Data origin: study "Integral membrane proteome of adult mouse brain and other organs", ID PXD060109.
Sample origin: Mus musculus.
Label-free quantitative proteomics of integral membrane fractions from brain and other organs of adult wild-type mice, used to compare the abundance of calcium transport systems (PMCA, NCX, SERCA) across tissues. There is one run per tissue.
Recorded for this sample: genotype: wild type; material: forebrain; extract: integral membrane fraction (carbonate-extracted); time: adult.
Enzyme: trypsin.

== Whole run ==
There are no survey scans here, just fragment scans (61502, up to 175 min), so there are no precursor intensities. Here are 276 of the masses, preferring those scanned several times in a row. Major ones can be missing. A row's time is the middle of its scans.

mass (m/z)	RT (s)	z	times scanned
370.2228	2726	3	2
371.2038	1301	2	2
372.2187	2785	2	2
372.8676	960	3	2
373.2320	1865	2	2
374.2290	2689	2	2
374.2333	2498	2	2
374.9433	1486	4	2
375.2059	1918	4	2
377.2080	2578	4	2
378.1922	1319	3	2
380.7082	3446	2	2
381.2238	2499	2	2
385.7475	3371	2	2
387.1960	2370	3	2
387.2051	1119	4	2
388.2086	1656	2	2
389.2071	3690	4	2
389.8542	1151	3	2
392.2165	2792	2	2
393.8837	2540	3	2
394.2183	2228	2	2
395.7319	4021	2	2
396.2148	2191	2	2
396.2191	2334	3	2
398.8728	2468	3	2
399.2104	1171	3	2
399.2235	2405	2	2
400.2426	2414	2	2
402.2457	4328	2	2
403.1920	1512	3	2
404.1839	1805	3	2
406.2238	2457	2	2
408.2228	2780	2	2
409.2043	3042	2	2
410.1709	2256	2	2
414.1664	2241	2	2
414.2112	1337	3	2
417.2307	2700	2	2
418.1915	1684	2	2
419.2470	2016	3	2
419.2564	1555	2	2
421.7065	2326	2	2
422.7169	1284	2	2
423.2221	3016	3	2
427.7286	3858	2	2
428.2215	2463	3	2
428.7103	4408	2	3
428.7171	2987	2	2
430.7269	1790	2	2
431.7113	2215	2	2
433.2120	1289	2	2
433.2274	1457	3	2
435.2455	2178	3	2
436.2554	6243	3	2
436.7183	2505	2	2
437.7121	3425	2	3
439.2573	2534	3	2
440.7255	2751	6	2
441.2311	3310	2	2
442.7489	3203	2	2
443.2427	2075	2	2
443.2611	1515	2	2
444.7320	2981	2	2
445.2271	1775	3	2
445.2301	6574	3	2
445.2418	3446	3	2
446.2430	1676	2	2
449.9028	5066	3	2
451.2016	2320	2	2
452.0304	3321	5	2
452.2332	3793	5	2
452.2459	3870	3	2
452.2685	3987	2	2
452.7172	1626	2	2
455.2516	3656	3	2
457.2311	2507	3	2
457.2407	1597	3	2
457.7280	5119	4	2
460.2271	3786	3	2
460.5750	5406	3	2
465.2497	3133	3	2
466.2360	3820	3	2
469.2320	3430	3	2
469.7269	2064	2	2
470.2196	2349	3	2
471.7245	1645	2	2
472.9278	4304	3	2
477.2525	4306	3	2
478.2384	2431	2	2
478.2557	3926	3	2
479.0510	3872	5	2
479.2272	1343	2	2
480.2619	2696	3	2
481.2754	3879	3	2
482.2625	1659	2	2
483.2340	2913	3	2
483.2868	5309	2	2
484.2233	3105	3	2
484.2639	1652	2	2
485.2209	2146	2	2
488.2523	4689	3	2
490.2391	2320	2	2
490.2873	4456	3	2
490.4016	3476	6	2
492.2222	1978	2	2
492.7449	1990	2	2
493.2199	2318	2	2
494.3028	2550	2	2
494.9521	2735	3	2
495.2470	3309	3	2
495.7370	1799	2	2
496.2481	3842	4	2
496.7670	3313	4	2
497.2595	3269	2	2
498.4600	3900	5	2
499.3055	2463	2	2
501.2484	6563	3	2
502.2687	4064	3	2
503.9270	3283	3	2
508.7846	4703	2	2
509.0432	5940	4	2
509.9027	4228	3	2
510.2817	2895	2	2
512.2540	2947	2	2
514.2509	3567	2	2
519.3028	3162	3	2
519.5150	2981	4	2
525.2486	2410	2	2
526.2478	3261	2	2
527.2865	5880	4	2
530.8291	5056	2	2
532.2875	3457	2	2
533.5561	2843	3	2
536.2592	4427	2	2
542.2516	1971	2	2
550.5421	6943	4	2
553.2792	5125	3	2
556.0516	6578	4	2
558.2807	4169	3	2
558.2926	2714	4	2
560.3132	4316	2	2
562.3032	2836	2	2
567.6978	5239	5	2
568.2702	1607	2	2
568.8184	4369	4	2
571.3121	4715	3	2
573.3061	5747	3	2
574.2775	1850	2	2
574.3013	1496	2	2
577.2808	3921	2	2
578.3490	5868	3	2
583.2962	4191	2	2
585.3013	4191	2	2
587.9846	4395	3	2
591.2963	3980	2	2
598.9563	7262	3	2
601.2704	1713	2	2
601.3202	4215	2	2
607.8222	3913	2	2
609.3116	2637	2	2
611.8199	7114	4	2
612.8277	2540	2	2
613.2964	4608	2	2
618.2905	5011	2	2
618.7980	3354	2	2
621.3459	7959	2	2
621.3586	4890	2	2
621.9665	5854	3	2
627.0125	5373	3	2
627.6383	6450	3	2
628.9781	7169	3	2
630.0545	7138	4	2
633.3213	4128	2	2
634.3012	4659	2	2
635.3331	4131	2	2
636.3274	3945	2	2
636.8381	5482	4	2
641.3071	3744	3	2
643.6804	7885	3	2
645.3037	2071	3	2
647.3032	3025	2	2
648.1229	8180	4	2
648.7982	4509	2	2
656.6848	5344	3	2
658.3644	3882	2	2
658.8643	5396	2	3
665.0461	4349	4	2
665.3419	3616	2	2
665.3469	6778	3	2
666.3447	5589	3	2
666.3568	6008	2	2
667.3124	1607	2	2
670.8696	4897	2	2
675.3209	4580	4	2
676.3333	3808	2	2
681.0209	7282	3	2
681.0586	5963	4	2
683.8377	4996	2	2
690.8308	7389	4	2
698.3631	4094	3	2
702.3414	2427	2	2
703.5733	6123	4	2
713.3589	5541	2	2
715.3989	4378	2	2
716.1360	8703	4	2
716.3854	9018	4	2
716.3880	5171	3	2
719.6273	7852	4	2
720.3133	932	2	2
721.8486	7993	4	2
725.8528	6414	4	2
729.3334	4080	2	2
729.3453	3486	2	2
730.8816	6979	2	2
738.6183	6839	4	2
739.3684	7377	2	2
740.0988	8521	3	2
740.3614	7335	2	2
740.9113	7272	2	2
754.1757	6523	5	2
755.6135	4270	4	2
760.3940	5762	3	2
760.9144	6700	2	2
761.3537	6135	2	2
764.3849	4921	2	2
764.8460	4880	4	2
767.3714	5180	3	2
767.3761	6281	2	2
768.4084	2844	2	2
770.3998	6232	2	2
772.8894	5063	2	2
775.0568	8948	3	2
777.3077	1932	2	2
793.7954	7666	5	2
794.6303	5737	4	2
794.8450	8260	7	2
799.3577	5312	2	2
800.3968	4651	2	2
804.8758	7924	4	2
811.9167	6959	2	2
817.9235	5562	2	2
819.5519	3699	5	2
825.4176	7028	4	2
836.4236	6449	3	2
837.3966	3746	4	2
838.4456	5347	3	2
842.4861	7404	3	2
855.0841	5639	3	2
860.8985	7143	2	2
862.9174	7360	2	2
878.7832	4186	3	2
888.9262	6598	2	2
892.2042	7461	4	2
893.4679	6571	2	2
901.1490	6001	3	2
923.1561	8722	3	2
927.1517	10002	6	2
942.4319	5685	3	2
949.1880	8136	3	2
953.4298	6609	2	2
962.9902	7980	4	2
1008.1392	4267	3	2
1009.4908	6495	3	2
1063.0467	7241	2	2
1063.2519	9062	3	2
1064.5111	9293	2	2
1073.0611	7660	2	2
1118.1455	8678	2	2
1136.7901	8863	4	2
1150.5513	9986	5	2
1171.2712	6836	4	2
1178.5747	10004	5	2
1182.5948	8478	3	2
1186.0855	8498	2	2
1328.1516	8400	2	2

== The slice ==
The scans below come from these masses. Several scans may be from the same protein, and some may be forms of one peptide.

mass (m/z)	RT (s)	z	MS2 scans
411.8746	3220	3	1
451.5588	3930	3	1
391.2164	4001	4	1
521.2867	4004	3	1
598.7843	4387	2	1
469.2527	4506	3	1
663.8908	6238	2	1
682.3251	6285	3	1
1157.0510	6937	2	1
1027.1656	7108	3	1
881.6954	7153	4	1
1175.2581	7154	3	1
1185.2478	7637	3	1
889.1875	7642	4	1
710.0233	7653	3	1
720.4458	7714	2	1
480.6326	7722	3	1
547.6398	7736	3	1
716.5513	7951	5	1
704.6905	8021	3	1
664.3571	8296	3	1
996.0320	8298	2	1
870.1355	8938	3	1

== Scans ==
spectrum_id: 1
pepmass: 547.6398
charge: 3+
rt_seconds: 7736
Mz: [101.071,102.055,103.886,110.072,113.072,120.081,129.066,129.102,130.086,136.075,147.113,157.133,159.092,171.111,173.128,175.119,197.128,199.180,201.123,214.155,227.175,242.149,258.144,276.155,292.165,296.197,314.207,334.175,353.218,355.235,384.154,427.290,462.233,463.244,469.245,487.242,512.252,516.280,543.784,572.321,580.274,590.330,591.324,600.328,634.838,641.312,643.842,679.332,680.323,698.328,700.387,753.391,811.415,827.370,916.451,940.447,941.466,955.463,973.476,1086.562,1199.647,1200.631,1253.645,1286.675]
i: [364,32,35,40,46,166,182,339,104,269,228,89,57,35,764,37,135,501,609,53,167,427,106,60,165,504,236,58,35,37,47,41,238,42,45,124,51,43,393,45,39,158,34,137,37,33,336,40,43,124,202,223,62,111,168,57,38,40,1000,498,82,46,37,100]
First choice: GAILSLLGYYKWEK [99%]
Source protein: Glutamate receptor 3 (Gria3, Q9Z2W9)
Peak identities: y1+ +K = 147.113; y2+ +E = 276.155; y3+ +W = 462.233; y4+ +K = 590.330; y5+ +Y = 753.391; y6+ +Y = 916.451; y7+ +G = 973.476; y7++ = 487.242; y8+ +L = 1086.562; y8++ = 543.784; y9+ +L = 1199.647; y9++ = 600.328; y10+ +S = 1286.675; y10++ = 643.842; y11++ +L = 700.387; b2+ +GA = 129.066; b3+ +I = 242.149; b4+ +L = 355.235; y1-H2O+ = 129.102; y1-NH3+ = 130.086; y2-H2O+ = 258.144; y4-H2O+ = 572.321; y7-H2O+ = 955.463; y9-H2O++ = 591.324; y10-H2O++ = 634.838; a2+ = 101.071; a3+ = 214.155; internal LG = 171.111; internal LS-CO = 173.128; internal IL-CO = 199.180; internal LS = 201.123; internal IL = 227.175; internal YK = 292.165; internal ILS-H2O = 296.197; internal ILS = 314.207; internal LGY = 334.175; internal GYY = 384.154; internal ILSL = 427.290; internal GYYK = 512.252; internal YYKW = 641.312; imm E = 102.055; imm Y = 136.075; imm W = 159.092

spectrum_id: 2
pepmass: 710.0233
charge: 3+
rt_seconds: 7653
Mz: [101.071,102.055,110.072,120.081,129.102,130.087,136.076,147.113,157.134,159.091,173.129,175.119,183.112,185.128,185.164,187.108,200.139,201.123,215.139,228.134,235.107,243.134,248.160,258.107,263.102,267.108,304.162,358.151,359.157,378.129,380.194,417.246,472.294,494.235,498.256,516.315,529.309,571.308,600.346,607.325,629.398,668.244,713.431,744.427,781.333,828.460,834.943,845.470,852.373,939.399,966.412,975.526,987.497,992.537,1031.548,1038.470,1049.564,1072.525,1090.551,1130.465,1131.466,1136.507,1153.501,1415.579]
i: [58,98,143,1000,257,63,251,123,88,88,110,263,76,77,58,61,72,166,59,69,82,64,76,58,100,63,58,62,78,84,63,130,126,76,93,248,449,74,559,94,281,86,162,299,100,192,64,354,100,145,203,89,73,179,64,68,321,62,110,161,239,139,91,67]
First choice: GYHYM[+15.9949]LANLGFTDIVLER [99%]
Source protein: Glutamate receptor 3 (Gria3, Q9Z2W9)
Peak identities: y1+ +R = 175.119; y2+ +E = 304.162; y3+ +L = 417.246; y4+ +V = 516.315; y5+ +I = 629.398; y6+ +D = 744.427; y7+ +T = 845.470; y8+ +F = 992.537; y9+ +G = 1049.564; b3+ +GYH = 358.151; b5+ +YM[+15.9949] = 668.244; b6+ +L = 781.333; b7+ +A = 852.373; b8+ +N = 966.412; b10+ +LG = 1136.507; y8-NH3+ = 975.526; y9-H2O+ = 1031.548; b10-CH4SO+ = 1072.525; internal LA-CO = 157.134; internal LA = 185.128; internal NL-CO = 200.139; internal LE-CO = 215.139; internal NL = 228.134; internal LE = 243.134; imm E = 102.055; imm H = 110.072; imm F = 120.081; imm Y = 136.076

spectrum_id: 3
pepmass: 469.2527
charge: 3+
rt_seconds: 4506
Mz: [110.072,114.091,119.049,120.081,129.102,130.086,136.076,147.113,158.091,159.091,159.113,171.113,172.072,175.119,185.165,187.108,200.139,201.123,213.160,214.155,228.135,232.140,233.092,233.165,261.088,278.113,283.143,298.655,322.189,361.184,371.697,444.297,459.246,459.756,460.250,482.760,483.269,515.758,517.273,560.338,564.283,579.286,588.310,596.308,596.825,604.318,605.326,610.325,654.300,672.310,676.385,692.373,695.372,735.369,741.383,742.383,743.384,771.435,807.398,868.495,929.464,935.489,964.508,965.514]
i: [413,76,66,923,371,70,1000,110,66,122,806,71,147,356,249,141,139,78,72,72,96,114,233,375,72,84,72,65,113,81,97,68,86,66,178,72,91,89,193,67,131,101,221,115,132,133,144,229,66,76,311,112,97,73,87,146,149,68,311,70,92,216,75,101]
First choice: SVGNIKDIQEFR [99%]
Source protein: Glutamate receptor 3 (Gria3, Q9Z2W9)
Peak identities: y1+ +R = 175.119; y2+ +F = 322.189; y4+ +QE = 579.286; y5+ +I = 692.373; y6+ +D = 807.398; y7+ +K = 935.489; y10++ +GNI = 610.325; b2+ +SV = 187.108; y1-NH3+ = 158.091; y7-H2O++ = 459.246; a2+ = 159.113; imm F = 120.081

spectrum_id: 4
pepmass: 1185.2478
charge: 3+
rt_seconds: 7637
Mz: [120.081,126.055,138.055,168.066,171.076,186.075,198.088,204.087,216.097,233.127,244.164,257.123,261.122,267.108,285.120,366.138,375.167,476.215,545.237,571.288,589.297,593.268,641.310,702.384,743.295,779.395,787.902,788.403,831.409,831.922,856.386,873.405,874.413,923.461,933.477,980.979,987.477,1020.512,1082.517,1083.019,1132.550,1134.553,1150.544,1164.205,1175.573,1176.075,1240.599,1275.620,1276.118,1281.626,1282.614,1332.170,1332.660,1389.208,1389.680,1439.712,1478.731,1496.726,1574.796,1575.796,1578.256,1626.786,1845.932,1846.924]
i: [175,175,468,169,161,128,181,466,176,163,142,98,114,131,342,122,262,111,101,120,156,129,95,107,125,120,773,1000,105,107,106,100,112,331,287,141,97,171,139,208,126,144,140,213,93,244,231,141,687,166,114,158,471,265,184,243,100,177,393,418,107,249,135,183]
First choice: GGTSPYNTLIAESVGFNPSSPPVFNSPGSYREPK [90%]
Source protein: Adhesion G protein-coupled receptor L1 (Adgrl1, Q80TR1)
Peak identities: y2+ +PK = 244.164; y6+ = 779.395; y8+ +PG = 933.477; y9+ +S = 1020.512; y10+ +N = 1134.553; y11+ +F = 1281.626; y11++ = 641.310; y14+ +PPV = 1574.796; y14++ = 787.902; y15++ +S = 831.409; y17+ +PS = 1845.932; y17++ = 923.461; y20++ +GFN = 1082.517; y22++ +SV = 1175.573; y24++ +AE = 1275.620; y25++ +I = 1332.170; b3+ +GGT = 216.097; b3-H2O+ = 198.088; b4-H2O+ = 285.120; b6-H2O+ = 545.237; b9-H2O+ = 873.405; b10-NH3+ = 987.477; internal PYN = 375.167; internal PYNT = 476.215; internal PYNTL = 589.297; internal PYNTLI = 702.384; imm F = 120.081; y14++ M+1 = 788.403; b9-H2O+ M+1 = 874.413; y20++ M+1 = 1083.019; y22++ M+1 = 1176.075; y25++ M+1 = 1332.660; y14+ M+1 = 1575.796; y17+ M+1 = 1846.924

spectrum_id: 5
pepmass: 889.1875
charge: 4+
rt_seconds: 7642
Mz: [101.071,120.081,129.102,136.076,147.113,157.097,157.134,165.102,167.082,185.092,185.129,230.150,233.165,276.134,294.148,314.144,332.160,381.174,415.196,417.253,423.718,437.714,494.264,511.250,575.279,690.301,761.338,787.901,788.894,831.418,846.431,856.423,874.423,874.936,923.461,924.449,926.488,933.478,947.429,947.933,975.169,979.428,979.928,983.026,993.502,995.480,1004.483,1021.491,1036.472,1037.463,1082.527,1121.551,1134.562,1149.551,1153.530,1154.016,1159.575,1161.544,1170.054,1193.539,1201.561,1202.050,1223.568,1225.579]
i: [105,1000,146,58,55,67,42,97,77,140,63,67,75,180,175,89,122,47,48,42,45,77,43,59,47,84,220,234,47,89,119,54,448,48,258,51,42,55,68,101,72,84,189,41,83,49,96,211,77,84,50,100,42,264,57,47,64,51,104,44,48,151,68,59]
The same neutral mass as scan 4, at another charge and at about the same time. The peaks in common include that scan's y8+, y10+, y14++, y15++, y17++ and y20++.
First choice: GGTSPYNTLIAESVGFNPSSPPVFNSPGSYREPK [60%]
Source protein: Adhesion G protein-coupled receptor L1 (Adgrl1, Q80TR1), if the peptide is right
Peak identities: y1+ +K = 147.113; y8+ = 933.478; y10+ +NS = 1134.562; y14++ = 787.901; y15++ +S = 831.418; y16++ +S = 874.936; y17++ +P = 923.461; y20++ +GFN = 1082.527; y1-H2O+ = 129.102; imm F = 120.081; imm Y = 136.076
Probable co-eluting peptide: FRC[+57.0215]PEALFQPSFLGMESC[+57.0215]GIHETTFNSIM[+15.9949]K, charge 4, m/z 888.41; its peaks: y2+ = 294.148; y4+ = 494.264; b5+ = 690.301; b6+ = 761.338; y7+ = 856.423; b7+ = 874.423; b8+ = 1021.491; b9+ = 1149.551; y10+ = 1223.568

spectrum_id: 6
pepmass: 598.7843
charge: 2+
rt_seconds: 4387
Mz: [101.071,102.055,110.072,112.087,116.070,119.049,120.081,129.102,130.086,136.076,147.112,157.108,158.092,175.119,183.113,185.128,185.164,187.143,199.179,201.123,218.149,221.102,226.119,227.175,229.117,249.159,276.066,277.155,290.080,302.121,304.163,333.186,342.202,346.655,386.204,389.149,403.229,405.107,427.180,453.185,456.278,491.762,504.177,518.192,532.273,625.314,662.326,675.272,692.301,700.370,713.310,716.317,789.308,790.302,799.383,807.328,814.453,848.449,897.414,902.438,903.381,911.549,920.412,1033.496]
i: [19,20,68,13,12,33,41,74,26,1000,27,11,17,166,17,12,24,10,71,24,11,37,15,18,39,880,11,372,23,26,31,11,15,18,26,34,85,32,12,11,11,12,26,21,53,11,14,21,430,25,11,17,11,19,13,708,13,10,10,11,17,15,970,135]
First choice: YLIDC[+57.0215]EVER [99%]
Source protein: Glutamate receptor 3 (Gria3, Q9Z2W9)
Peak identities: y1+ +R = 175.119; y2+ +E = 304.163; y3+ +V = 403.229; y4+ +E = 532.273; y5+ +C[+57.0215] = 692.301; y5++ = 346.655; y6+ +D = 807.328; y7+ +I = 920.412; y8+ +L = 1033.496; b2+ +YL = 277.155; y1-H2O+ = 157.108; y1-NH3+ = 158.092; y3-NH3+ = 386.204; y5-NH3+ = 675.272; y6-NH3+ = 790.302; y7-NH3+ = 903.381; a2+ = 249.159; internal LI-CO = 199.179; internal ID-CO = 201.123; internal LI = 227.175; internal ID = 229.117; internal DC[+57.0215] = 276.066; internal C[+57.0215]E = 290.080; internal LID = 342.202; internal IDC[+57.0215] = 389.149; internal DC[+57.0215]E = 405.107; internal DC[+57.0215]EV = 504.177; internal IDC[+57.0215]E = 518.192; imm E = 102.055; imm R-NH3 = 112.087; imm Y = 136.076

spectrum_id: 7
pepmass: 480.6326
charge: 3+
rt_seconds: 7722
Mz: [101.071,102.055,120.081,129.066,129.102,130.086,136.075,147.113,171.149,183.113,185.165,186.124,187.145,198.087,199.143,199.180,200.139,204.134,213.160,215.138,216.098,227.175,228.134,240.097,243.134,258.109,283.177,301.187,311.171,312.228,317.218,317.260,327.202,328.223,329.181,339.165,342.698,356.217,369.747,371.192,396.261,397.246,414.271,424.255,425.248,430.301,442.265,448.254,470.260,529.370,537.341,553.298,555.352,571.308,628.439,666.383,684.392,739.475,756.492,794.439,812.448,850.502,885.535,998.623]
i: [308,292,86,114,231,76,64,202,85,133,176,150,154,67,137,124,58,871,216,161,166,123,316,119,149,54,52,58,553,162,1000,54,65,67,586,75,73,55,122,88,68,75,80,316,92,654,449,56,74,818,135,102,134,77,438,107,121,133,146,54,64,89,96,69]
First choice: INTILEQVVILGK [99%]
Source protein: Glutamate receptor 3 (Gria3, Q9Z2W9)
Peak identities: y1+ +K = 147.113; y2+ +G = 204.134; y3+ +L = 317.218; y4+ +I = 430.301; y5+ +V = 529.370; y6+ +V = 628.439; y7+ +Q = 756.492; y8+ +E = 885.535; y9+ +L = 998.623; b2+ +IN = 228.134; b3+ +T = 329.181; b4+ +I = 442.265; b5+ +L = 555.352; b6+ +E = 684.392; b7+ +Q = 812.448; y1-H2O+ = 129.102; y1-NH3+ = 130.086; y2-H2O+ = 186.124; y7-NH3+ = 739.475; b3-H2O+ = 311.171; b4-H2O+ = 424.255; b5-H2O+ = 537.341; b6-H2O+ = 666.383; b7-H2O+ = 794.439; a2+ = 200.139; a3+ = 301.187; a4+ = 414.271; internal VV-CO = 171.149; internal VI-CO = 185.165; internal TI-CO = 187.145; internal NT-H2O = 198.087; internal VV = 199.143; internal IL-CO = 199.180; internal VI = 213.160; internal TI = 215.138; internal NT = 216.098; internal IL = 227.175; internal EQ-H2O = 240.097; internal LE = 243.134; internal EQ = 258.109; internal VVI = 312.228; internal QVV = 327.202; internal TIL = 328.223; internal ILE = 356.217; internal LEQ = 371.192; internal LEQV = 470.260; imm Q = 101.071; imm E = 102.055

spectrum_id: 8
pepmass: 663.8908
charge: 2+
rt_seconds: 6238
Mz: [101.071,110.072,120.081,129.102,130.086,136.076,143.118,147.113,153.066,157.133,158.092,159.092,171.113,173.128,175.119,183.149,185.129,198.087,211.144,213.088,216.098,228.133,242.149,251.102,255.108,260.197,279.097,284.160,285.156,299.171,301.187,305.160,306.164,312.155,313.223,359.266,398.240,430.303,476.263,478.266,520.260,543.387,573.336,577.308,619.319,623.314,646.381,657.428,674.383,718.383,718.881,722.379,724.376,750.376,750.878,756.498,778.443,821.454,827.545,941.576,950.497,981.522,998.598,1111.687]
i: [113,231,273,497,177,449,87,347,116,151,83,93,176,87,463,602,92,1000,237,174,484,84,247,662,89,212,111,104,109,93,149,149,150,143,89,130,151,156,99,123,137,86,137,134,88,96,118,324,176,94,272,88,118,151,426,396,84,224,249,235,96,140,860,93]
First choice: GSALGNAVNLAVLK [99%]
Source protein: a variant or close relative of Glutamate receptor 3 (Gria3, Q9Z2W9)
Peak identities: y1+ +K = 147.113; y2+ +L = 260.197; y3+ +V = 359.266; y4+ +A = 430.303; y5+ +L = 543.387; y6+ +N = 657.428; y7+ +V = 756.498; y9+ +NA = 941.576; y10+ +G = 998.598; y11+ +L = 1111.687; b3+ +GSA = 216.098; y1-H2O+ = 129.102; y1-NH3+ = 130.086; b3-H2O+ = 198.087; b11-H2O+ = 950.497; internal ALG = 242.149; internal LGN = 285.156; internal NLA = 299.171; internal AVNL = 398.240

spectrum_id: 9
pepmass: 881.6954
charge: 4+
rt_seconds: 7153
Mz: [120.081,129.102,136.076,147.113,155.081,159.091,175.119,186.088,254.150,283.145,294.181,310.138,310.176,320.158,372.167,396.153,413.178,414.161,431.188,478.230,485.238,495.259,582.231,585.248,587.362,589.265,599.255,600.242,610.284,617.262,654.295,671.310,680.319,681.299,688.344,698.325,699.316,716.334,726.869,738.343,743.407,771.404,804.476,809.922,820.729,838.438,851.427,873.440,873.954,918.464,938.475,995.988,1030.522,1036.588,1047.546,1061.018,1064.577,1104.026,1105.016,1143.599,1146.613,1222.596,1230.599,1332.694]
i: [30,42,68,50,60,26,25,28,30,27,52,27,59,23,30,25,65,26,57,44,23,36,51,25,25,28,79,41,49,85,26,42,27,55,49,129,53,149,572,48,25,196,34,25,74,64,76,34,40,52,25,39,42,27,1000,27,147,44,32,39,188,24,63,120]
First choice: GPPPEPPVPPVPGVSEDEAGGPGSADRAEIELLYK [90%]
Source protein: Adhesion G protein-coupled receptor L1 (Adgrl1, Q80TR1)
Peak identities: y1+ +K = 147.113; y2+ +Y = 310.176; y15++ = 809.922; y16++ +G = 838.438; y17++ +A = 873.954; y18++ +E = 938.475; y19++ +D = 995.988; y21++ +SE = 1104.026; y24++ +PGV = 1230.599; y24+++ = 820.729; y27+++ +PPV = 918.464; b2+ +GP = 155.081; b5+ +PPE = 478.230; b8+ +PPV = 771.404; b11+ +PPV = 1064.577; y1-H2O+ = 129.102; a8+ = 743.407; a11+ = 1036.588; internal AGG = 186.088; internal VPG = 254.150; internal PPV = 294.181; internal PGVSED = 585.248; imm Y = 136.076

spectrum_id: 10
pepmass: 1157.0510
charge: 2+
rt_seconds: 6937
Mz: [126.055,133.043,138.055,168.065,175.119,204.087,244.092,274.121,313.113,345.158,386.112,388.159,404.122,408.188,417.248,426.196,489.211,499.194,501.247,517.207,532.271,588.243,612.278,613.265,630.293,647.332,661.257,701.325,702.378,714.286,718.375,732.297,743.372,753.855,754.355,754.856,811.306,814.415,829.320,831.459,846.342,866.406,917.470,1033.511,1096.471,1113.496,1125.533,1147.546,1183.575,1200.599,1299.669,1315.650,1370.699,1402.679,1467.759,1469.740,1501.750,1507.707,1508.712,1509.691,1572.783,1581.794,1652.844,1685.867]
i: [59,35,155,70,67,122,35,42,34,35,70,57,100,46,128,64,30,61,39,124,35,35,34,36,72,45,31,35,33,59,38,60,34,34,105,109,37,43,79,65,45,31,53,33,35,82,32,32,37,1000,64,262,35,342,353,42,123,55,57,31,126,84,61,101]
First choice: GSAGDC[+57.0215]LANPAVPWSQGIDIER [99%]
Source protein: Glutamate receptor 3 (Gria3, Q9Z2W9)
Peak identities: y1+ +R = 175.119; y3+ +IE = 417.248; y4+ +D = 532.271; y6+ +GI = 702.378; y8+ +SQ = 917.470; y10+ +PW = 1200.599; y11+ +V = 1299.669; y12+ +A = 1370.699; y13+ +P = 1467.759; y14+ +N = 1581.794; y15+ +A = 1652.844; b7+ = 661.257; b8+ +A = 732.297; b9+ +N = 846.342; b12+ +PAV = 1113.496; y10-NH3+ = 1183.575; b8-H2O+ = 714.286; b9-NH3+ = 829.320; b12-NH3+ = 1096.471; internal AGD = 244.092; internal C[+57.0215]L = 274.121; internal C[+57.0215]LA = 345.158; internal AGDC[+57.0215] = 404.122; imm C(cam) = 133.043

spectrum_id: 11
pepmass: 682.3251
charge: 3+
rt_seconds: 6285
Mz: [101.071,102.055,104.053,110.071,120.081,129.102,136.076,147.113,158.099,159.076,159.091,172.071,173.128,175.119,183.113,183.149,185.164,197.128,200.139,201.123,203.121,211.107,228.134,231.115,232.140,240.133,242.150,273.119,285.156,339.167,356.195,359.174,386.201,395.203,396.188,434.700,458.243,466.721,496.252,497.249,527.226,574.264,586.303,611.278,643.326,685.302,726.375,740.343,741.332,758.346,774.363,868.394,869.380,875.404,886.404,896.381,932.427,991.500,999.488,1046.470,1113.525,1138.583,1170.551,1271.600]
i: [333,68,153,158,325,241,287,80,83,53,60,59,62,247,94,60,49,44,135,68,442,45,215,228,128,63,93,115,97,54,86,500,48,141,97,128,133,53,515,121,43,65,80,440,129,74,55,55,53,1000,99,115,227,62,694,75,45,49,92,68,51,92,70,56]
First choice: MVQVQGMTGNIQFDTYGR [99%]
Source protein: Glutamate receptor 3 (Gria3, Q9Z2W9)
Peak identities: y1+ +R = 175.119; y2+ +G = 232.140; y3+ +Y = 395.203; y4+ +T = 496.252; y5+ +D = 611.278; y6+ +F = 758.346; y7+ +Q = 886.404; y8+ +I = 999.488; y9+ +N = 1113.525; y10+ +G = 1170.551; y11+ +T = 1271.600; b2+ +MV = 231.115; b3+ +Q = 359.174; b4+ +V = 458.243; b5+ +Q = 586.303; b6+ +G = 643.326; b7+ +M = 774.363; b8+ +T = 875.404; b9+ +G = 932.427; b10+ +N = 1046.470; y7-H2O+ = 868.394; y7-NH3+ = 869.380; y7-H2O++ = 434.700; a2+ = 203.121; internal TG = 159.076; internal GN = 172.071; internal VQ-CO = 200.139; internal VQ = 228.134; internal IQ = 242.150; internal TGN = 273.119; internal VQG = 285.156; internal QVQ = 356.195; internal TGNI = 386.201; imm Q = 101.071; imm M = 104.053; imm F = 120.081; imm Y = 136.076

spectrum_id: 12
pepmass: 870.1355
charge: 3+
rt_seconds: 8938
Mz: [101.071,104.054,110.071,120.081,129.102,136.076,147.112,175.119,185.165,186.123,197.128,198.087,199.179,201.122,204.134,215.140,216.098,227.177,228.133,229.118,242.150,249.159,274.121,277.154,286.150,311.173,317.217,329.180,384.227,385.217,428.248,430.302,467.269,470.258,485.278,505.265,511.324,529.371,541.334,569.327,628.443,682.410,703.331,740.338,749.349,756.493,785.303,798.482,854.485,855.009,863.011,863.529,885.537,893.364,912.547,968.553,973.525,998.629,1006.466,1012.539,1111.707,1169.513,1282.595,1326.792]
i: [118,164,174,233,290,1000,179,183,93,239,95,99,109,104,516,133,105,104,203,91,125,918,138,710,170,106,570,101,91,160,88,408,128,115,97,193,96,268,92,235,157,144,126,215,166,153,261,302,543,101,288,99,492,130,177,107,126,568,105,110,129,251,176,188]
Compared with scan 7, the neutral mass is about 1168.51 Da heavier. Shared peaks include that scan's y2+, y3+, y4+, y5+, y6+, y7+, y8+ and y9+.
First choice: YLIDC[+47.9847]EVERINTILEQVVILGK [85%]
Source protein: Glutamate receptor 3 (Gria3, Q9Z2W9)
Peak identities: y1+ +K = 147.112; y2+ +G = 204.134; y3+ +L = 317.217; y4+ +I = 430.302; y5+ +V = 529.371; y6+ +V = 628.443; y7+ +Q = 756.493; y8+ +E = 885.537; y9+ +L = 998.629; y10+ +I = 1111.707; y12+ +NT = 1326.792; y15++ +ERI = 863.011; y16++ +V = 912.547; b2+ +YL = 277.154; b4+ +ID = 505.265; b6+ +C[+47.9847]E = 785.303; b9+ +VER = 1169.513; b10+ +I = 1282.595; b12++ +NT = 749.349; y1-H2O+ = 129.102; y2-H2O+ = 186.123; y17-NH3++ = 968.553; b12-H2O++ = 740.338; a2+ = 249.159; internal TI-H2O = 197.128; internal NT-H2O = 198.087; internal LI-CO = 199.179; internal ID-CO = 201.122; internal TI = 215.140; internal NT = 216.098; internal LI = 227.177; internal IN = 228.133; internal ID = 229.118; internal ER = 286.150; internal INT-H2O = 311.173; internal INT = 329.180; internal VER = 385.217; internal LEQV = 470.258; internal RINT = 485.278; imm Q = 101.071; imm Y = 136.076

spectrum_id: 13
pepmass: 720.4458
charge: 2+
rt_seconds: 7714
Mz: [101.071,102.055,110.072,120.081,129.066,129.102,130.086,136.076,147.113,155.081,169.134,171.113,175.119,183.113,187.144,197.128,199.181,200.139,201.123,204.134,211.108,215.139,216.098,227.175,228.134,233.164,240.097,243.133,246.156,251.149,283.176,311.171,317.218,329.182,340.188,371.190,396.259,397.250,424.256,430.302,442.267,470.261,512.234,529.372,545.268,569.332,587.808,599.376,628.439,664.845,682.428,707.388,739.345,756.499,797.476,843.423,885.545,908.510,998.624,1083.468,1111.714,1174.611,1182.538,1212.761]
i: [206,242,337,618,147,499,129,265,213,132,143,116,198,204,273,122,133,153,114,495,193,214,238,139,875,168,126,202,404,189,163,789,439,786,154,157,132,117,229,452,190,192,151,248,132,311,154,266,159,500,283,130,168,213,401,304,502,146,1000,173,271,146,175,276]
Same neutral mass as scan 7, in a different charge state and at about the same time. The peaks in common include that scan's y2+, y3+, y4+, y5+, y6+, y7+, y8+ and y9+.
First choice: INTILEQVVILGK [99%]
Source protein: Glutamate receptor 3 (Gria3, Q9Z2W9)
Peak identities: y1+ +K = 147.113; y2+ +G = 204.134; y3+ +L = 317.218; y4+ +I = 430.302; y5+ +V = 529.372; y6+ +V = 628.439; y7+ +Q = 756.499; y8+ +E = 885.545; y9+ +L = 998.624; y10+ +I = 1111.714; y11+ +T = 1212.761; b2+ +IN = 228.134; b3+ +T = 329.182; b4+ +I = 442.267; y1-H2O+ = 129.102; y1-NH3+ = 130.086; b2-NH3+ = 211.108; b3-H2O+ = 311.171; b4-H2O+ = 424.256; a2+ = 200.139; internal LG = 171.113; internal TI-CO = 187.144; internal TI-H2O = 197.128; internal IL-CO = 199.181; internal TI = 215.139; internal NT = 216.098; internal IL = 227.175; internal LE = 243.133; internal LEQ = 371.190; internal LEQV = 470.261; imm Q = 101.071; imm E = 102.055

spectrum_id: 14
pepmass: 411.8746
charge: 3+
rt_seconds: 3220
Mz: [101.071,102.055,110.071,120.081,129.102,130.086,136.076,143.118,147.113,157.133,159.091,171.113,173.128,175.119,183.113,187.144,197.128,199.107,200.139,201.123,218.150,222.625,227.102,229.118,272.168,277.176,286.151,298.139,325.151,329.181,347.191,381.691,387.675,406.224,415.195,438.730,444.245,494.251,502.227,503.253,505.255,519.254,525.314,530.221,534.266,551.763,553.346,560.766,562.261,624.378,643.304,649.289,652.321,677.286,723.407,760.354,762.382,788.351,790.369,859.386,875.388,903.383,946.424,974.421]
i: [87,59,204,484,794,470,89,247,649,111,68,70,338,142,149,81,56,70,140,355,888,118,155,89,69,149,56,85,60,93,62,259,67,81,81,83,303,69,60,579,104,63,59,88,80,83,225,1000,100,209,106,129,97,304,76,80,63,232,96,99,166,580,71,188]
First choice: LDEREFPEAK [99%]
Source protein: Glutamate receptor 3 (Gria3, Q9Z2W9)
Peak identities: y1+ +K = 147.113; y2+ +A = 218.150; y3+ +E = 347.191; y4+ +P = 444.245; y4++ = 222.625; y7++ +REF = 438.730; y8++ +E = 503.253; y9++ +D = 560.766; b2+ +LD = 229.118; b5+ +ERE = 643.304; b6+ +F = 790.369; y1-H2O+ = 129.102; y1-NH3+ = 130.086; y2-H2O+ = 200.139; y3-H2O+ = 329.181; y8-H2O++ = 494.251; y9-H2O++ = 551.763; a2+ = 201.123; a6+ = 762.382; internal PE-CO = 199.107; internal PE = 227.102; internal ER = 286.151; internal PEA = 298.139; internal ERE = 415.195; internal DERE = 530.221; internal EREF = 562.261; imm E = 102.055; imm F = 120.081

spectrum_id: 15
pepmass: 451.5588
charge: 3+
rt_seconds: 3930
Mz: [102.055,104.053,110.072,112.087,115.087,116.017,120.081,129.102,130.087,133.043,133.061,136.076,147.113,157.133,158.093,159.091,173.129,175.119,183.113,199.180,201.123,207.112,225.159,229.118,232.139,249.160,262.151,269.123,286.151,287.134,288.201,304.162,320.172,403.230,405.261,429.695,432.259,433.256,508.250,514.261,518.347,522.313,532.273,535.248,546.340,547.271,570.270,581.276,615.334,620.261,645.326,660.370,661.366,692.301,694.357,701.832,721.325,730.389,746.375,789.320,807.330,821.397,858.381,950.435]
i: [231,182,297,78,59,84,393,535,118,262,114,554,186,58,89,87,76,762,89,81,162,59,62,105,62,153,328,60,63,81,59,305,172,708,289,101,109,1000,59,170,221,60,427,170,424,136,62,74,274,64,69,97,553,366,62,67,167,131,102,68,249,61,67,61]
Relative to scan 6, this peptide measures about 156.10 Da heavier. Recurring here: that scan's y1+, y2+, y3+, y4+, y5+ and y6+. Moved by the same mass: that scan's b2+ to 433.256 (b3+ here).
First choice: RYLIDC[+57.0215]EVER [99%]
Source protein: Glutamate receptor 3 (Gria3, Q9Z2W9)
Peak identities: y1+ +R = 175.119; y2+ +E = 304.162; y3+ +V = 403.230; y4+ +E = 532.273; y5+ +C[+57.0215] = 692.301; y6+ +D = 807.330; b2+ +RY = 320.172; b3+ +L = 433.256; b4+ +I = 546.340; b5+ +D = 661.366; b6+ +C[+57.0215] = 821.397; b7+ +E = 950.435; y1-NH3+ = 158.093; y2-H2O+ = 286.151; y2-NH3+ = 287.134; y4-H2O+ = 514.261; y6-H2O+ = 789.320; y8-H2O++ = 508.250; a3+ = 405.261; a4+ = 518.347; internal ID-CO = 201.123; internal ID = 229.118; imm E = 102.055; imm R-NH3 = 112.087; imm C(cam) = 133.043; imm Y = 136.076

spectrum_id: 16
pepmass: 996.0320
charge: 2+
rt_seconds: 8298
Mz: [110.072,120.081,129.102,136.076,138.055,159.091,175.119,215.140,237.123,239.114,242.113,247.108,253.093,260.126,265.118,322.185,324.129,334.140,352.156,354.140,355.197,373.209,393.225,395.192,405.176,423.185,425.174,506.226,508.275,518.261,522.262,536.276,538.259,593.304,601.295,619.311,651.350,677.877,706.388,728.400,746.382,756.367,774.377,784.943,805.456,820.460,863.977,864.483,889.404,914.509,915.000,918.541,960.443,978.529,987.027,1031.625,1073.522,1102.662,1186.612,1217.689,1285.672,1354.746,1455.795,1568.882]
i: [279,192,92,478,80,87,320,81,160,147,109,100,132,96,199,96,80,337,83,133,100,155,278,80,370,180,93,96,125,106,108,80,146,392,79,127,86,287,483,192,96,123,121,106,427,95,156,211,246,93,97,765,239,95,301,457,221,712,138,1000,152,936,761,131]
First choice: YTSALTHDAILVIAEAFR [99%]
Source protein: Glutamate receptor 3 (Gria3, Q9Z2W9)
Peak identities: y1+ +R = 175.119; y2+ +F = 322.185; y3+ +A = 393.225; y4+ +E = 522.262; y5+ +A = 593.304; y6+ +I = 706.388; y7+ +V = 805.456; y8+ +L = 918.541; y9+ +I = 1031.625; y10+ +A = 1102.662; y11+ +D = 1217.689; y12+ +H = 1354.746; y12++ = 677.877; y13+ +T = 1455.795; y13++ = 728.400; y14+ +L = 1568.882; y14++ = 784.943; y15++ +A = 820.460; y16++ +S = 863.977; y17++ +T = 914.509; b2+ +YT = 265.118; b4+ +SA = 423.185; b5+ +L = 536.276; b7+ +TH = 774.377; b8+ +D = 889.404; b9+ +A = 960.443; b10+ +I = 1073.522; b11+ +L = 1186.612; b12+ +V = 1285.672; b2-H2O+ = 247.108; b3-H2O+ = 334.140; b4-H2O+ = 405.176; b5-H2O+ = 518.261; b6-H2O+ = 619.311; b7-H2O+ = 756.367; a2+ = 237.123; a4+ = 395.192; a5+ = 508.275; a7+ = 746.382; p-H2O++ = 987.027; internal LT = 215.140; internal TH = 239.114; internal TSA-H2O = 242.113; internal HD = 253.093; internal TSA = 260.126; internal HDA = 324.129; internal THD = 354.140; internal TSAL = 373.209; internal THDA = 425.174; imm H = 110.072; imm F = 120.081; imm Y = 136.076; y16++ M+1 = 864.483

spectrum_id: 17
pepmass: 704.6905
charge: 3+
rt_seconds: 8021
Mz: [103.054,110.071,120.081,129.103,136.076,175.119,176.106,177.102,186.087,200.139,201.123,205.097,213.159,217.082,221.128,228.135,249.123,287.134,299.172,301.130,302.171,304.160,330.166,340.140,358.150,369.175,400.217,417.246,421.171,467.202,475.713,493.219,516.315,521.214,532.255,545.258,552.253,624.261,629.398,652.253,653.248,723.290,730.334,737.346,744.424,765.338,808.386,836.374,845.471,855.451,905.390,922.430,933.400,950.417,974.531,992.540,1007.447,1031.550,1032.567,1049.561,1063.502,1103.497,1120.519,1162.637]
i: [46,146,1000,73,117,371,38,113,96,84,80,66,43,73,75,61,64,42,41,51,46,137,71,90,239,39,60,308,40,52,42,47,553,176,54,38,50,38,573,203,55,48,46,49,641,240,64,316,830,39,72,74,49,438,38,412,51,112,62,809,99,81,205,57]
Against scan 2, the neutral mass is about 16.00 Da lighter. Shared peaks include that scan's y2+, y3+, y4+, y5+, y6+, y7+, y8+ and y9+. Moved by the same mass: that scan's b5+ to 652.253, b6+ to 765.338, b7+ to 836.374, b8+ to 950.417, b10+ to 1120.519.
First choice: GYHYMLANLGFTDIVLER [99%]
Source protein: Glutamate receptor 3 (Gria3, Q9Z2W9)
Peak identities: y1+ +R = 175.119; y2+ +E = 304.160; y3+ +L = 417.246; y4+ +V = 516.315; y5+ +I = 629.398; y6+ +D = 744.424; y7+ +T = 845.471; y8+ +F = 992.540; y9+ +G = 1049.561; y10+ +L = 1162.637; b3+ +GYH = 358.150; b4+ +Y = 521.214; b5+ +M = 652.253; b6+ +L = 765.338; b7+ +A = 836.374; b8+ +N = 950.417; b8++ = 475.713; b9+ +L = 1063.502; b9++ = 532.255; b10+ +G = 1120.519; y2-NH3+ = 287.134; y3-NH3+ = 400.217; y8-H2O+ = 974.531; y9-H2O+ = 1031.550; b3-H2O+ = 340.140; b8-NH3++ = 467.202; b10-NH3+ = 1103.497; b10-NH3++ = 552.253; a4+ = 493.219; a5+ = 624.261; a6+ = 737.346; a7+ = 808.386; internal GF-CO = 177.102; internal AN = 186.087; internal NL-CO = 200.139; internal GF = 205.097; internal IV = 213.159; internal TD = 217.082; internal FT-CO = 221.128; internal NL = 228.135; internal FT = 249.123; internal LAN = 299.172; internal YH = 301.130; internal TDI = 330.166; internal GFTD = 421.171; imm H = 110.071; imm F = 120.081; imm Y = 136.076

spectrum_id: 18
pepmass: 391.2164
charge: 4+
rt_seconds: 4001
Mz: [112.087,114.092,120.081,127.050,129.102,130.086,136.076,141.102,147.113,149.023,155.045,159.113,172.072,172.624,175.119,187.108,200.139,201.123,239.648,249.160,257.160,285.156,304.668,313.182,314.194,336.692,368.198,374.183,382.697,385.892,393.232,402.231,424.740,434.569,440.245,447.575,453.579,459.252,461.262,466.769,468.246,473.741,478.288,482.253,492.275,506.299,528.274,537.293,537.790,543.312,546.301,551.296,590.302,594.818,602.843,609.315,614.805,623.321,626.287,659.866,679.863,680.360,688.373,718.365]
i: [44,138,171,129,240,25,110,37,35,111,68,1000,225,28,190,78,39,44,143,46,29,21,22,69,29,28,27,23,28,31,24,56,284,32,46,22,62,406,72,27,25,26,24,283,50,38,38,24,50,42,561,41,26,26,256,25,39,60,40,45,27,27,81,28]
Against scan 3, the neutral mass is about 156.10 Da heavier. Shared peaks include scan 3's b2+ and y1+. Shifted by that mass, divided by the ion's charge: that scan's y2+ to 478.288 (y3+ here), y10++ to 688.373 (y11++ here).
First choice: SVGNIKDIQEFRR [99%]
Source protein: Glutamate receptor 3 (Gria3, Q9Z2W9)
Peak identities: y1+ +R = 175.119; y3+ +FR = 478.288; y3++ = 239.648; y5++ +QE = 368.198; y6++ +I = 424.740; y7++ +D = 482.253; y8++ +K = 546.301; y9++ +I = 602.843; y9+++ = 402.231; y10++ +N = 659.866; y10+++ = 440.245; y11++ +G = 688.373; y11+++ = 459.252; y12+++ +V = 492.275; b2+ +SV = 187.108; y2-NH3+ = 314.194; y3-NH3+ = 461.262; y4-NH3+ = 590.302; y5-NH3+ = 718.365; y7-NH3++ = 473.741; y8-H2O++ = 537.293; y8-NH3++ = 537.790; y11-NH3++ = 679.863; a2+ = 159.113; internal GN = 172.072; internal GNI = 285.156; imm R-NH3 = 112.087; imm F = 120.081; y11-NH3++ M+1 = 680.360

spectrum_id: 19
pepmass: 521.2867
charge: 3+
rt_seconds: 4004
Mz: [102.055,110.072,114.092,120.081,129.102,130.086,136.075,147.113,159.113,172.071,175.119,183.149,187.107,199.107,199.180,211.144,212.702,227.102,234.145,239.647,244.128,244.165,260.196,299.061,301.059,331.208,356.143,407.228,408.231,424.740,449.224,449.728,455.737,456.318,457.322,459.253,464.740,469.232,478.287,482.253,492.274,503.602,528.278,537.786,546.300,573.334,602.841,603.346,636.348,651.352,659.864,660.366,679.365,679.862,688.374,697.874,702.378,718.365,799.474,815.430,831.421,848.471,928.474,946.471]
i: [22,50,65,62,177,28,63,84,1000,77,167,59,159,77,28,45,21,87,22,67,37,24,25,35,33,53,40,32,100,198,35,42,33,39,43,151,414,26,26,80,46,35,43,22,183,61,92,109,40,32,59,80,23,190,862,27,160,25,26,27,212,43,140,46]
The same neutral mass as scan 18, at another charge and at about the same time. Shared peaks include that scan's y6++, y7++, y8++, y9++, y10++, y11++, y11+++ and y12+++.
First choice: SVGNIKDIQEFRR [99%]
Source protein: Glutamate receptor 3 (Gria3, Q9Z2W9)
Peak identities: y1+ +R = 175.119; y3+ +FR = 478.287; y3++ = 239.647; y6+ +IQE = 848.471; y6++ = 424.740; y7++ +D = 482.253; y8++ +K = 546.300; y9++ +I = 602.841; y10++ +N = 659.864; y11++ +G = 688.374; y11+++ = 459.253; y12+++ +V = 492.274; b2+ +SV = 187.107; b3+ +G = 244.128; y5-NH3+ = 718.365; y7-NH3+ = 946.471; y8-NH3++ = 537.786; y10-NH3++ = 651.352; y11-H2O++ = 679.365; y11-NH3++ = 679.862; a2+ = 159.113; internal GN = 172.071; imm E = 102.055; imm F = 120.081; y9++ M+1 = 603.346; y10++ M+1 = 660.366

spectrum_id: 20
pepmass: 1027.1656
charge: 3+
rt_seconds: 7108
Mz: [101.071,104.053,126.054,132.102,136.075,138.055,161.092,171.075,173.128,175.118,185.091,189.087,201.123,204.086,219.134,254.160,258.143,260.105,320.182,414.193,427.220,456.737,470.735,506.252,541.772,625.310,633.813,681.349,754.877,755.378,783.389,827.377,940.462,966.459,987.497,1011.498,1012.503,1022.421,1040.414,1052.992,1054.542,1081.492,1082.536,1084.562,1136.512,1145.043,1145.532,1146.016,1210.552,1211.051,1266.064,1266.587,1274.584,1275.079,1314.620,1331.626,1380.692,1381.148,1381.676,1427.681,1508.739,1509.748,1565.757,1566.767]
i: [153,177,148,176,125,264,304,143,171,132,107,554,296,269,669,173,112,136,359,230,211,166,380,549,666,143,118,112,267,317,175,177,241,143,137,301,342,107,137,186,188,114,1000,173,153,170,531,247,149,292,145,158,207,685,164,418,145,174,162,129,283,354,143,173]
First choice: RPSHEGYLAAPSLEGPGPDGDGQMQLVTSL [99%]
Source protein: Adhesion G protein-coupled receptor L1 (Adgrl1, Q80TR1)
Peak identities: y1+ +L = 132.102; y2+ +S = 219.134; y3+ +T = 320.182; b2+ +RP = 254.160; b7+ = 827.377; b7++ = 414.193; b8+ +L = 940.462; b8++ = 470.735; b9+ +A = 1011.498; b9++ = 506.252; b10+ +A = 1082.536; b10++ = 541.772; b12++ +PS = 633.813; b14+ +LE = 1508.739; b14++ = 754.877; b15+ +G = 1565.757; b15++ = 783.389; b19++ = 966.459; b24++ = 1210.552; b25++ +Q = 1274.584; y2-H2O+ = 201.123; b13-H2O++ = 681.349; b23-NH3++ = 1136.512; b25-NH3++ = 1266.064; a10+ = 1054.542; internal TS-CO = 161.092; internal TS-H2O = 171.075; internal PS = 185.091; internal TS = 189.087; internal QM = 260.105; internal PSLE = 427.220; imm Q = 101.071; imm M = 104.053; imm Y = 136.075; b14++ M+1 = 755.378; b9+ M+1 = 1012.503; b24++ M+1 = 1211.051; b14+ M+1 = 1509.748; b15+ M+1 = 1566.767

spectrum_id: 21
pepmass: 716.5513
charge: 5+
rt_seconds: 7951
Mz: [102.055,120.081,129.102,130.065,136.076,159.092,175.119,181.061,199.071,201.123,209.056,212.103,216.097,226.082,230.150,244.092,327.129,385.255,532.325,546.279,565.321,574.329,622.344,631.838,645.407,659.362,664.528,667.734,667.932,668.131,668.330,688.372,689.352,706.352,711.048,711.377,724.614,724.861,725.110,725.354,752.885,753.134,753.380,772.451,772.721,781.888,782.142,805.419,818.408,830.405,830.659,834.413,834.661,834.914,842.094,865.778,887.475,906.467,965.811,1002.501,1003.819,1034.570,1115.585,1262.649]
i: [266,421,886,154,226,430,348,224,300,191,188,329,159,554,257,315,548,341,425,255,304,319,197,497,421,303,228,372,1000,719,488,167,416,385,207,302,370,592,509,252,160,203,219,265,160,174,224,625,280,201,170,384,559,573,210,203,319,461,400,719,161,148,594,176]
First choice: none found

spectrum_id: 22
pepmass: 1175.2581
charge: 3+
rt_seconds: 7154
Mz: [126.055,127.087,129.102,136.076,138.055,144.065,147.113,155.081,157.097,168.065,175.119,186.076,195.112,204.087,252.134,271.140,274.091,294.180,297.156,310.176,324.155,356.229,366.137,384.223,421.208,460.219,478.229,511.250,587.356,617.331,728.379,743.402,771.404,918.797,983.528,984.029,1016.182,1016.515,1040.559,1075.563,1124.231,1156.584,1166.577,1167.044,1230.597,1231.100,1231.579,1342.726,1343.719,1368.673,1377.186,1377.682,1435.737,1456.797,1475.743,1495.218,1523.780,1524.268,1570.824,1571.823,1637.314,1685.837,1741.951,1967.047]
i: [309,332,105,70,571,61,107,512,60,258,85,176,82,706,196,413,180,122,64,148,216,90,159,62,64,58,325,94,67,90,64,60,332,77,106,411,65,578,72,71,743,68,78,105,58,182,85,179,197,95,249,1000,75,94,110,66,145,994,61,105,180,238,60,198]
The same neutral mass as scan 9, in a different charge state and at about the same time. Shared peaks include scan 9's b2+, b5+, b8+, y1+, y2+ and y24++.
First choice: GPPPEPPVPPVPGVSEDEAGGPGSADRAEIELLYK [60%]
Source protein: Adhesion G protein-coupled receptor L1 (Adgrl1, Q80TR1), if the peptide is right
Peak identities: y1+ +K = 147.113; y2+ +Y = 310.176; y24++ = 1230.597; y27++ +PPV = 1377.186; y30++ +PPV = 1523.780; b2+ +GP = 155.081; b3+ +P = 252.134; b5+ +PE = 478.229; b8+ +PPV = 771.404; y1-H2O+ = 129.102; y27-NH3++ = 1368.673; b5-H2O+ = 460.219; a2+ = 127.087; internal PPV = 294.180; internal PPE = 324.155; internal PPPE = 421.208; internal PPVPPV = 587.356; internal PPEPPV = 617.331; imm Y = 136.076

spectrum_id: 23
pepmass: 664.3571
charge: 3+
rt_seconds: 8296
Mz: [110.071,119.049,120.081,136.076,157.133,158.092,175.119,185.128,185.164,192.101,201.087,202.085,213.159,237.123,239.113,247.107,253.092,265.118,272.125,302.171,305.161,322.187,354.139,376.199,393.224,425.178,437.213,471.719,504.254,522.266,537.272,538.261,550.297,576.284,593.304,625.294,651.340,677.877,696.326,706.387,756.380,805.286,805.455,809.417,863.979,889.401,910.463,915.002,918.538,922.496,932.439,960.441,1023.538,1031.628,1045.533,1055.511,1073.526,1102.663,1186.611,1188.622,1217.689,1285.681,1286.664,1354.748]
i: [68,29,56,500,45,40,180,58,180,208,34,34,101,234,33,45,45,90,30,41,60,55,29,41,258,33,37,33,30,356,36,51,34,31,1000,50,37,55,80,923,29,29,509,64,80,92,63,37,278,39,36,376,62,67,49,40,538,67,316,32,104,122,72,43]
Same neutral mass as scan 16, in a different charge state and at about the same time. Shared peaks include that scan's y7+, y8+, y9+, y10+, y11+, y12+, y12++ and y16++.
First choice: YTSALTHDAILVIAEAFR [99%]
Source protein: Glutamate receptor 3 (Gria3, Q9Z2W9)
Peak identities: y1+ +R = 175.119; y2+ +F = 322.187; y3+ +A = 393.224; y4+ +E = 522.266; y5+ +A = 593.304; y6+ +I = 706.387; y7+ +V = 805.455; y8+ +L = 918.538; y9+ +I = 1031.628; y10+ +A = 1102.663; y11+ +D = 1217.689; y12+ +H = 1354.748; y12++ = 677.877; y16++ = 863.979; b2+ +YT = 265.118; b8+ = 889.401; b9+ +A = 960.441; b10+ +I = 1073.526; b10++ = 537.272; b11+ +L = 1186.611; b12+ +V = 1285.681; y1-NH3+ = 158.092; y2-NH3+ = 305.161; y3-NH3+ = 376.199; y4-H2O+ = 504.254; b2-H2O+ = 247.107; b9-H2O++ = 471.719; b10-H2O+ = 1055.511; a2+ = 237.123; a10+ = 1045.533; internal AL-CO = 157.133; internal AL = 185.128; internal LV-CO = 185.164; internal AE = 201.087; internal LV = 213.159; internal TH = 239.113; internal HD = 253.092; internal AEA = 272.125; internal THD = 354.139; internal THDA = 425.178; internal HDAI = 437.213; imm H = 110.071; imm F = 120.081; imm Y = 136.076

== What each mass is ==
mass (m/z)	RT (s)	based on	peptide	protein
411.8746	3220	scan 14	LDEREFPEAK	Gria3
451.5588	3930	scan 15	RYLIDC[+57.0215]EVER	Gria3
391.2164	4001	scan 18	SVGNIKDIQEFRR	Gria3
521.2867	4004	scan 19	SVGNIKDIQEFRR	Gria3
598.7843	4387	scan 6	YLIDC[+57.0215]EVER	Gria3
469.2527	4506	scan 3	SVGNIKDIQEFR	Gria3
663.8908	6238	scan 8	GSALGNAVNLAVLK	a variant or close relative of Gria3
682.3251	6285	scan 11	MVQVQGMTGNIQFDTYGR	Gria3
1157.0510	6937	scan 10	GSAGDC[+57.0215]LANPAVPWSQGIDIER	Gria3
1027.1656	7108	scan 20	RPSHEGYLAAPSLEGPGPDGDGQMQLVTSL	Adgrl1
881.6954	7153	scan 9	GPPPEPPVPPVPGVSEDEAGGPGSADRAEIELLYK	Adgrl1
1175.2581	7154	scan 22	GPPPEPPVPPVPGVSEDEAGGPGSADRAEIELLYK (uncertain)	Adgrl1, if the peptide is right
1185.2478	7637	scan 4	GGTSPYNTLIAESVGFNPSSPPVFNSPGSYREPK	Adgrl1
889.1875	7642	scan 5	GGTSPYNTLIAESVGFNPSSPPVFNSPGSYREPK (uncertain)	Adgrl1, if the peptide is right
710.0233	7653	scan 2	GYHYM[+15.9949]LANLGFTDIVLER	Gria3
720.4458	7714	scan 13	INTILEQVVILGK	Gria3
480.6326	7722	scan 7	INTILEQVVILGK	Gria3
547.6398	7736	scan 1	GAILSLLGYYKWEK	Gria3
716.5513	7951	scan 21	not assigned	-
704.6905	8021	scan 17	GYHYMLANLGFTDIVLER	Gria3
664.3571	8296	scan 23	YTSALTHDAILVIAEAFR	Gria3
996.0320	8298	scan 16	YTSALTHDAILVIAEAFR	Gria3
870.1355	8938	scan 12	YLIDC[+47.9847]EVERINTILEQVVILGK	Gria3

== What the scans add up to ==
- Scans 1, 2, 3, 6, 7, 8, 10, 11, 12, 13, 14, 15, 16, 17, 18, 19 and 23: 13 peptides of Glutamate receptor 3 (Gria3, Q9Z2W9) or of its close relatives.
- Scans 4, 9 and 20: 3 peptides of Adhesion G protein-coupled receptor L1 (Adgrl1, Q80TR1). These scans cover residues 1189-1222, 1296-1330 and 1437-1466 of its 1466 residues. Scans 5 and 22 may belong here too.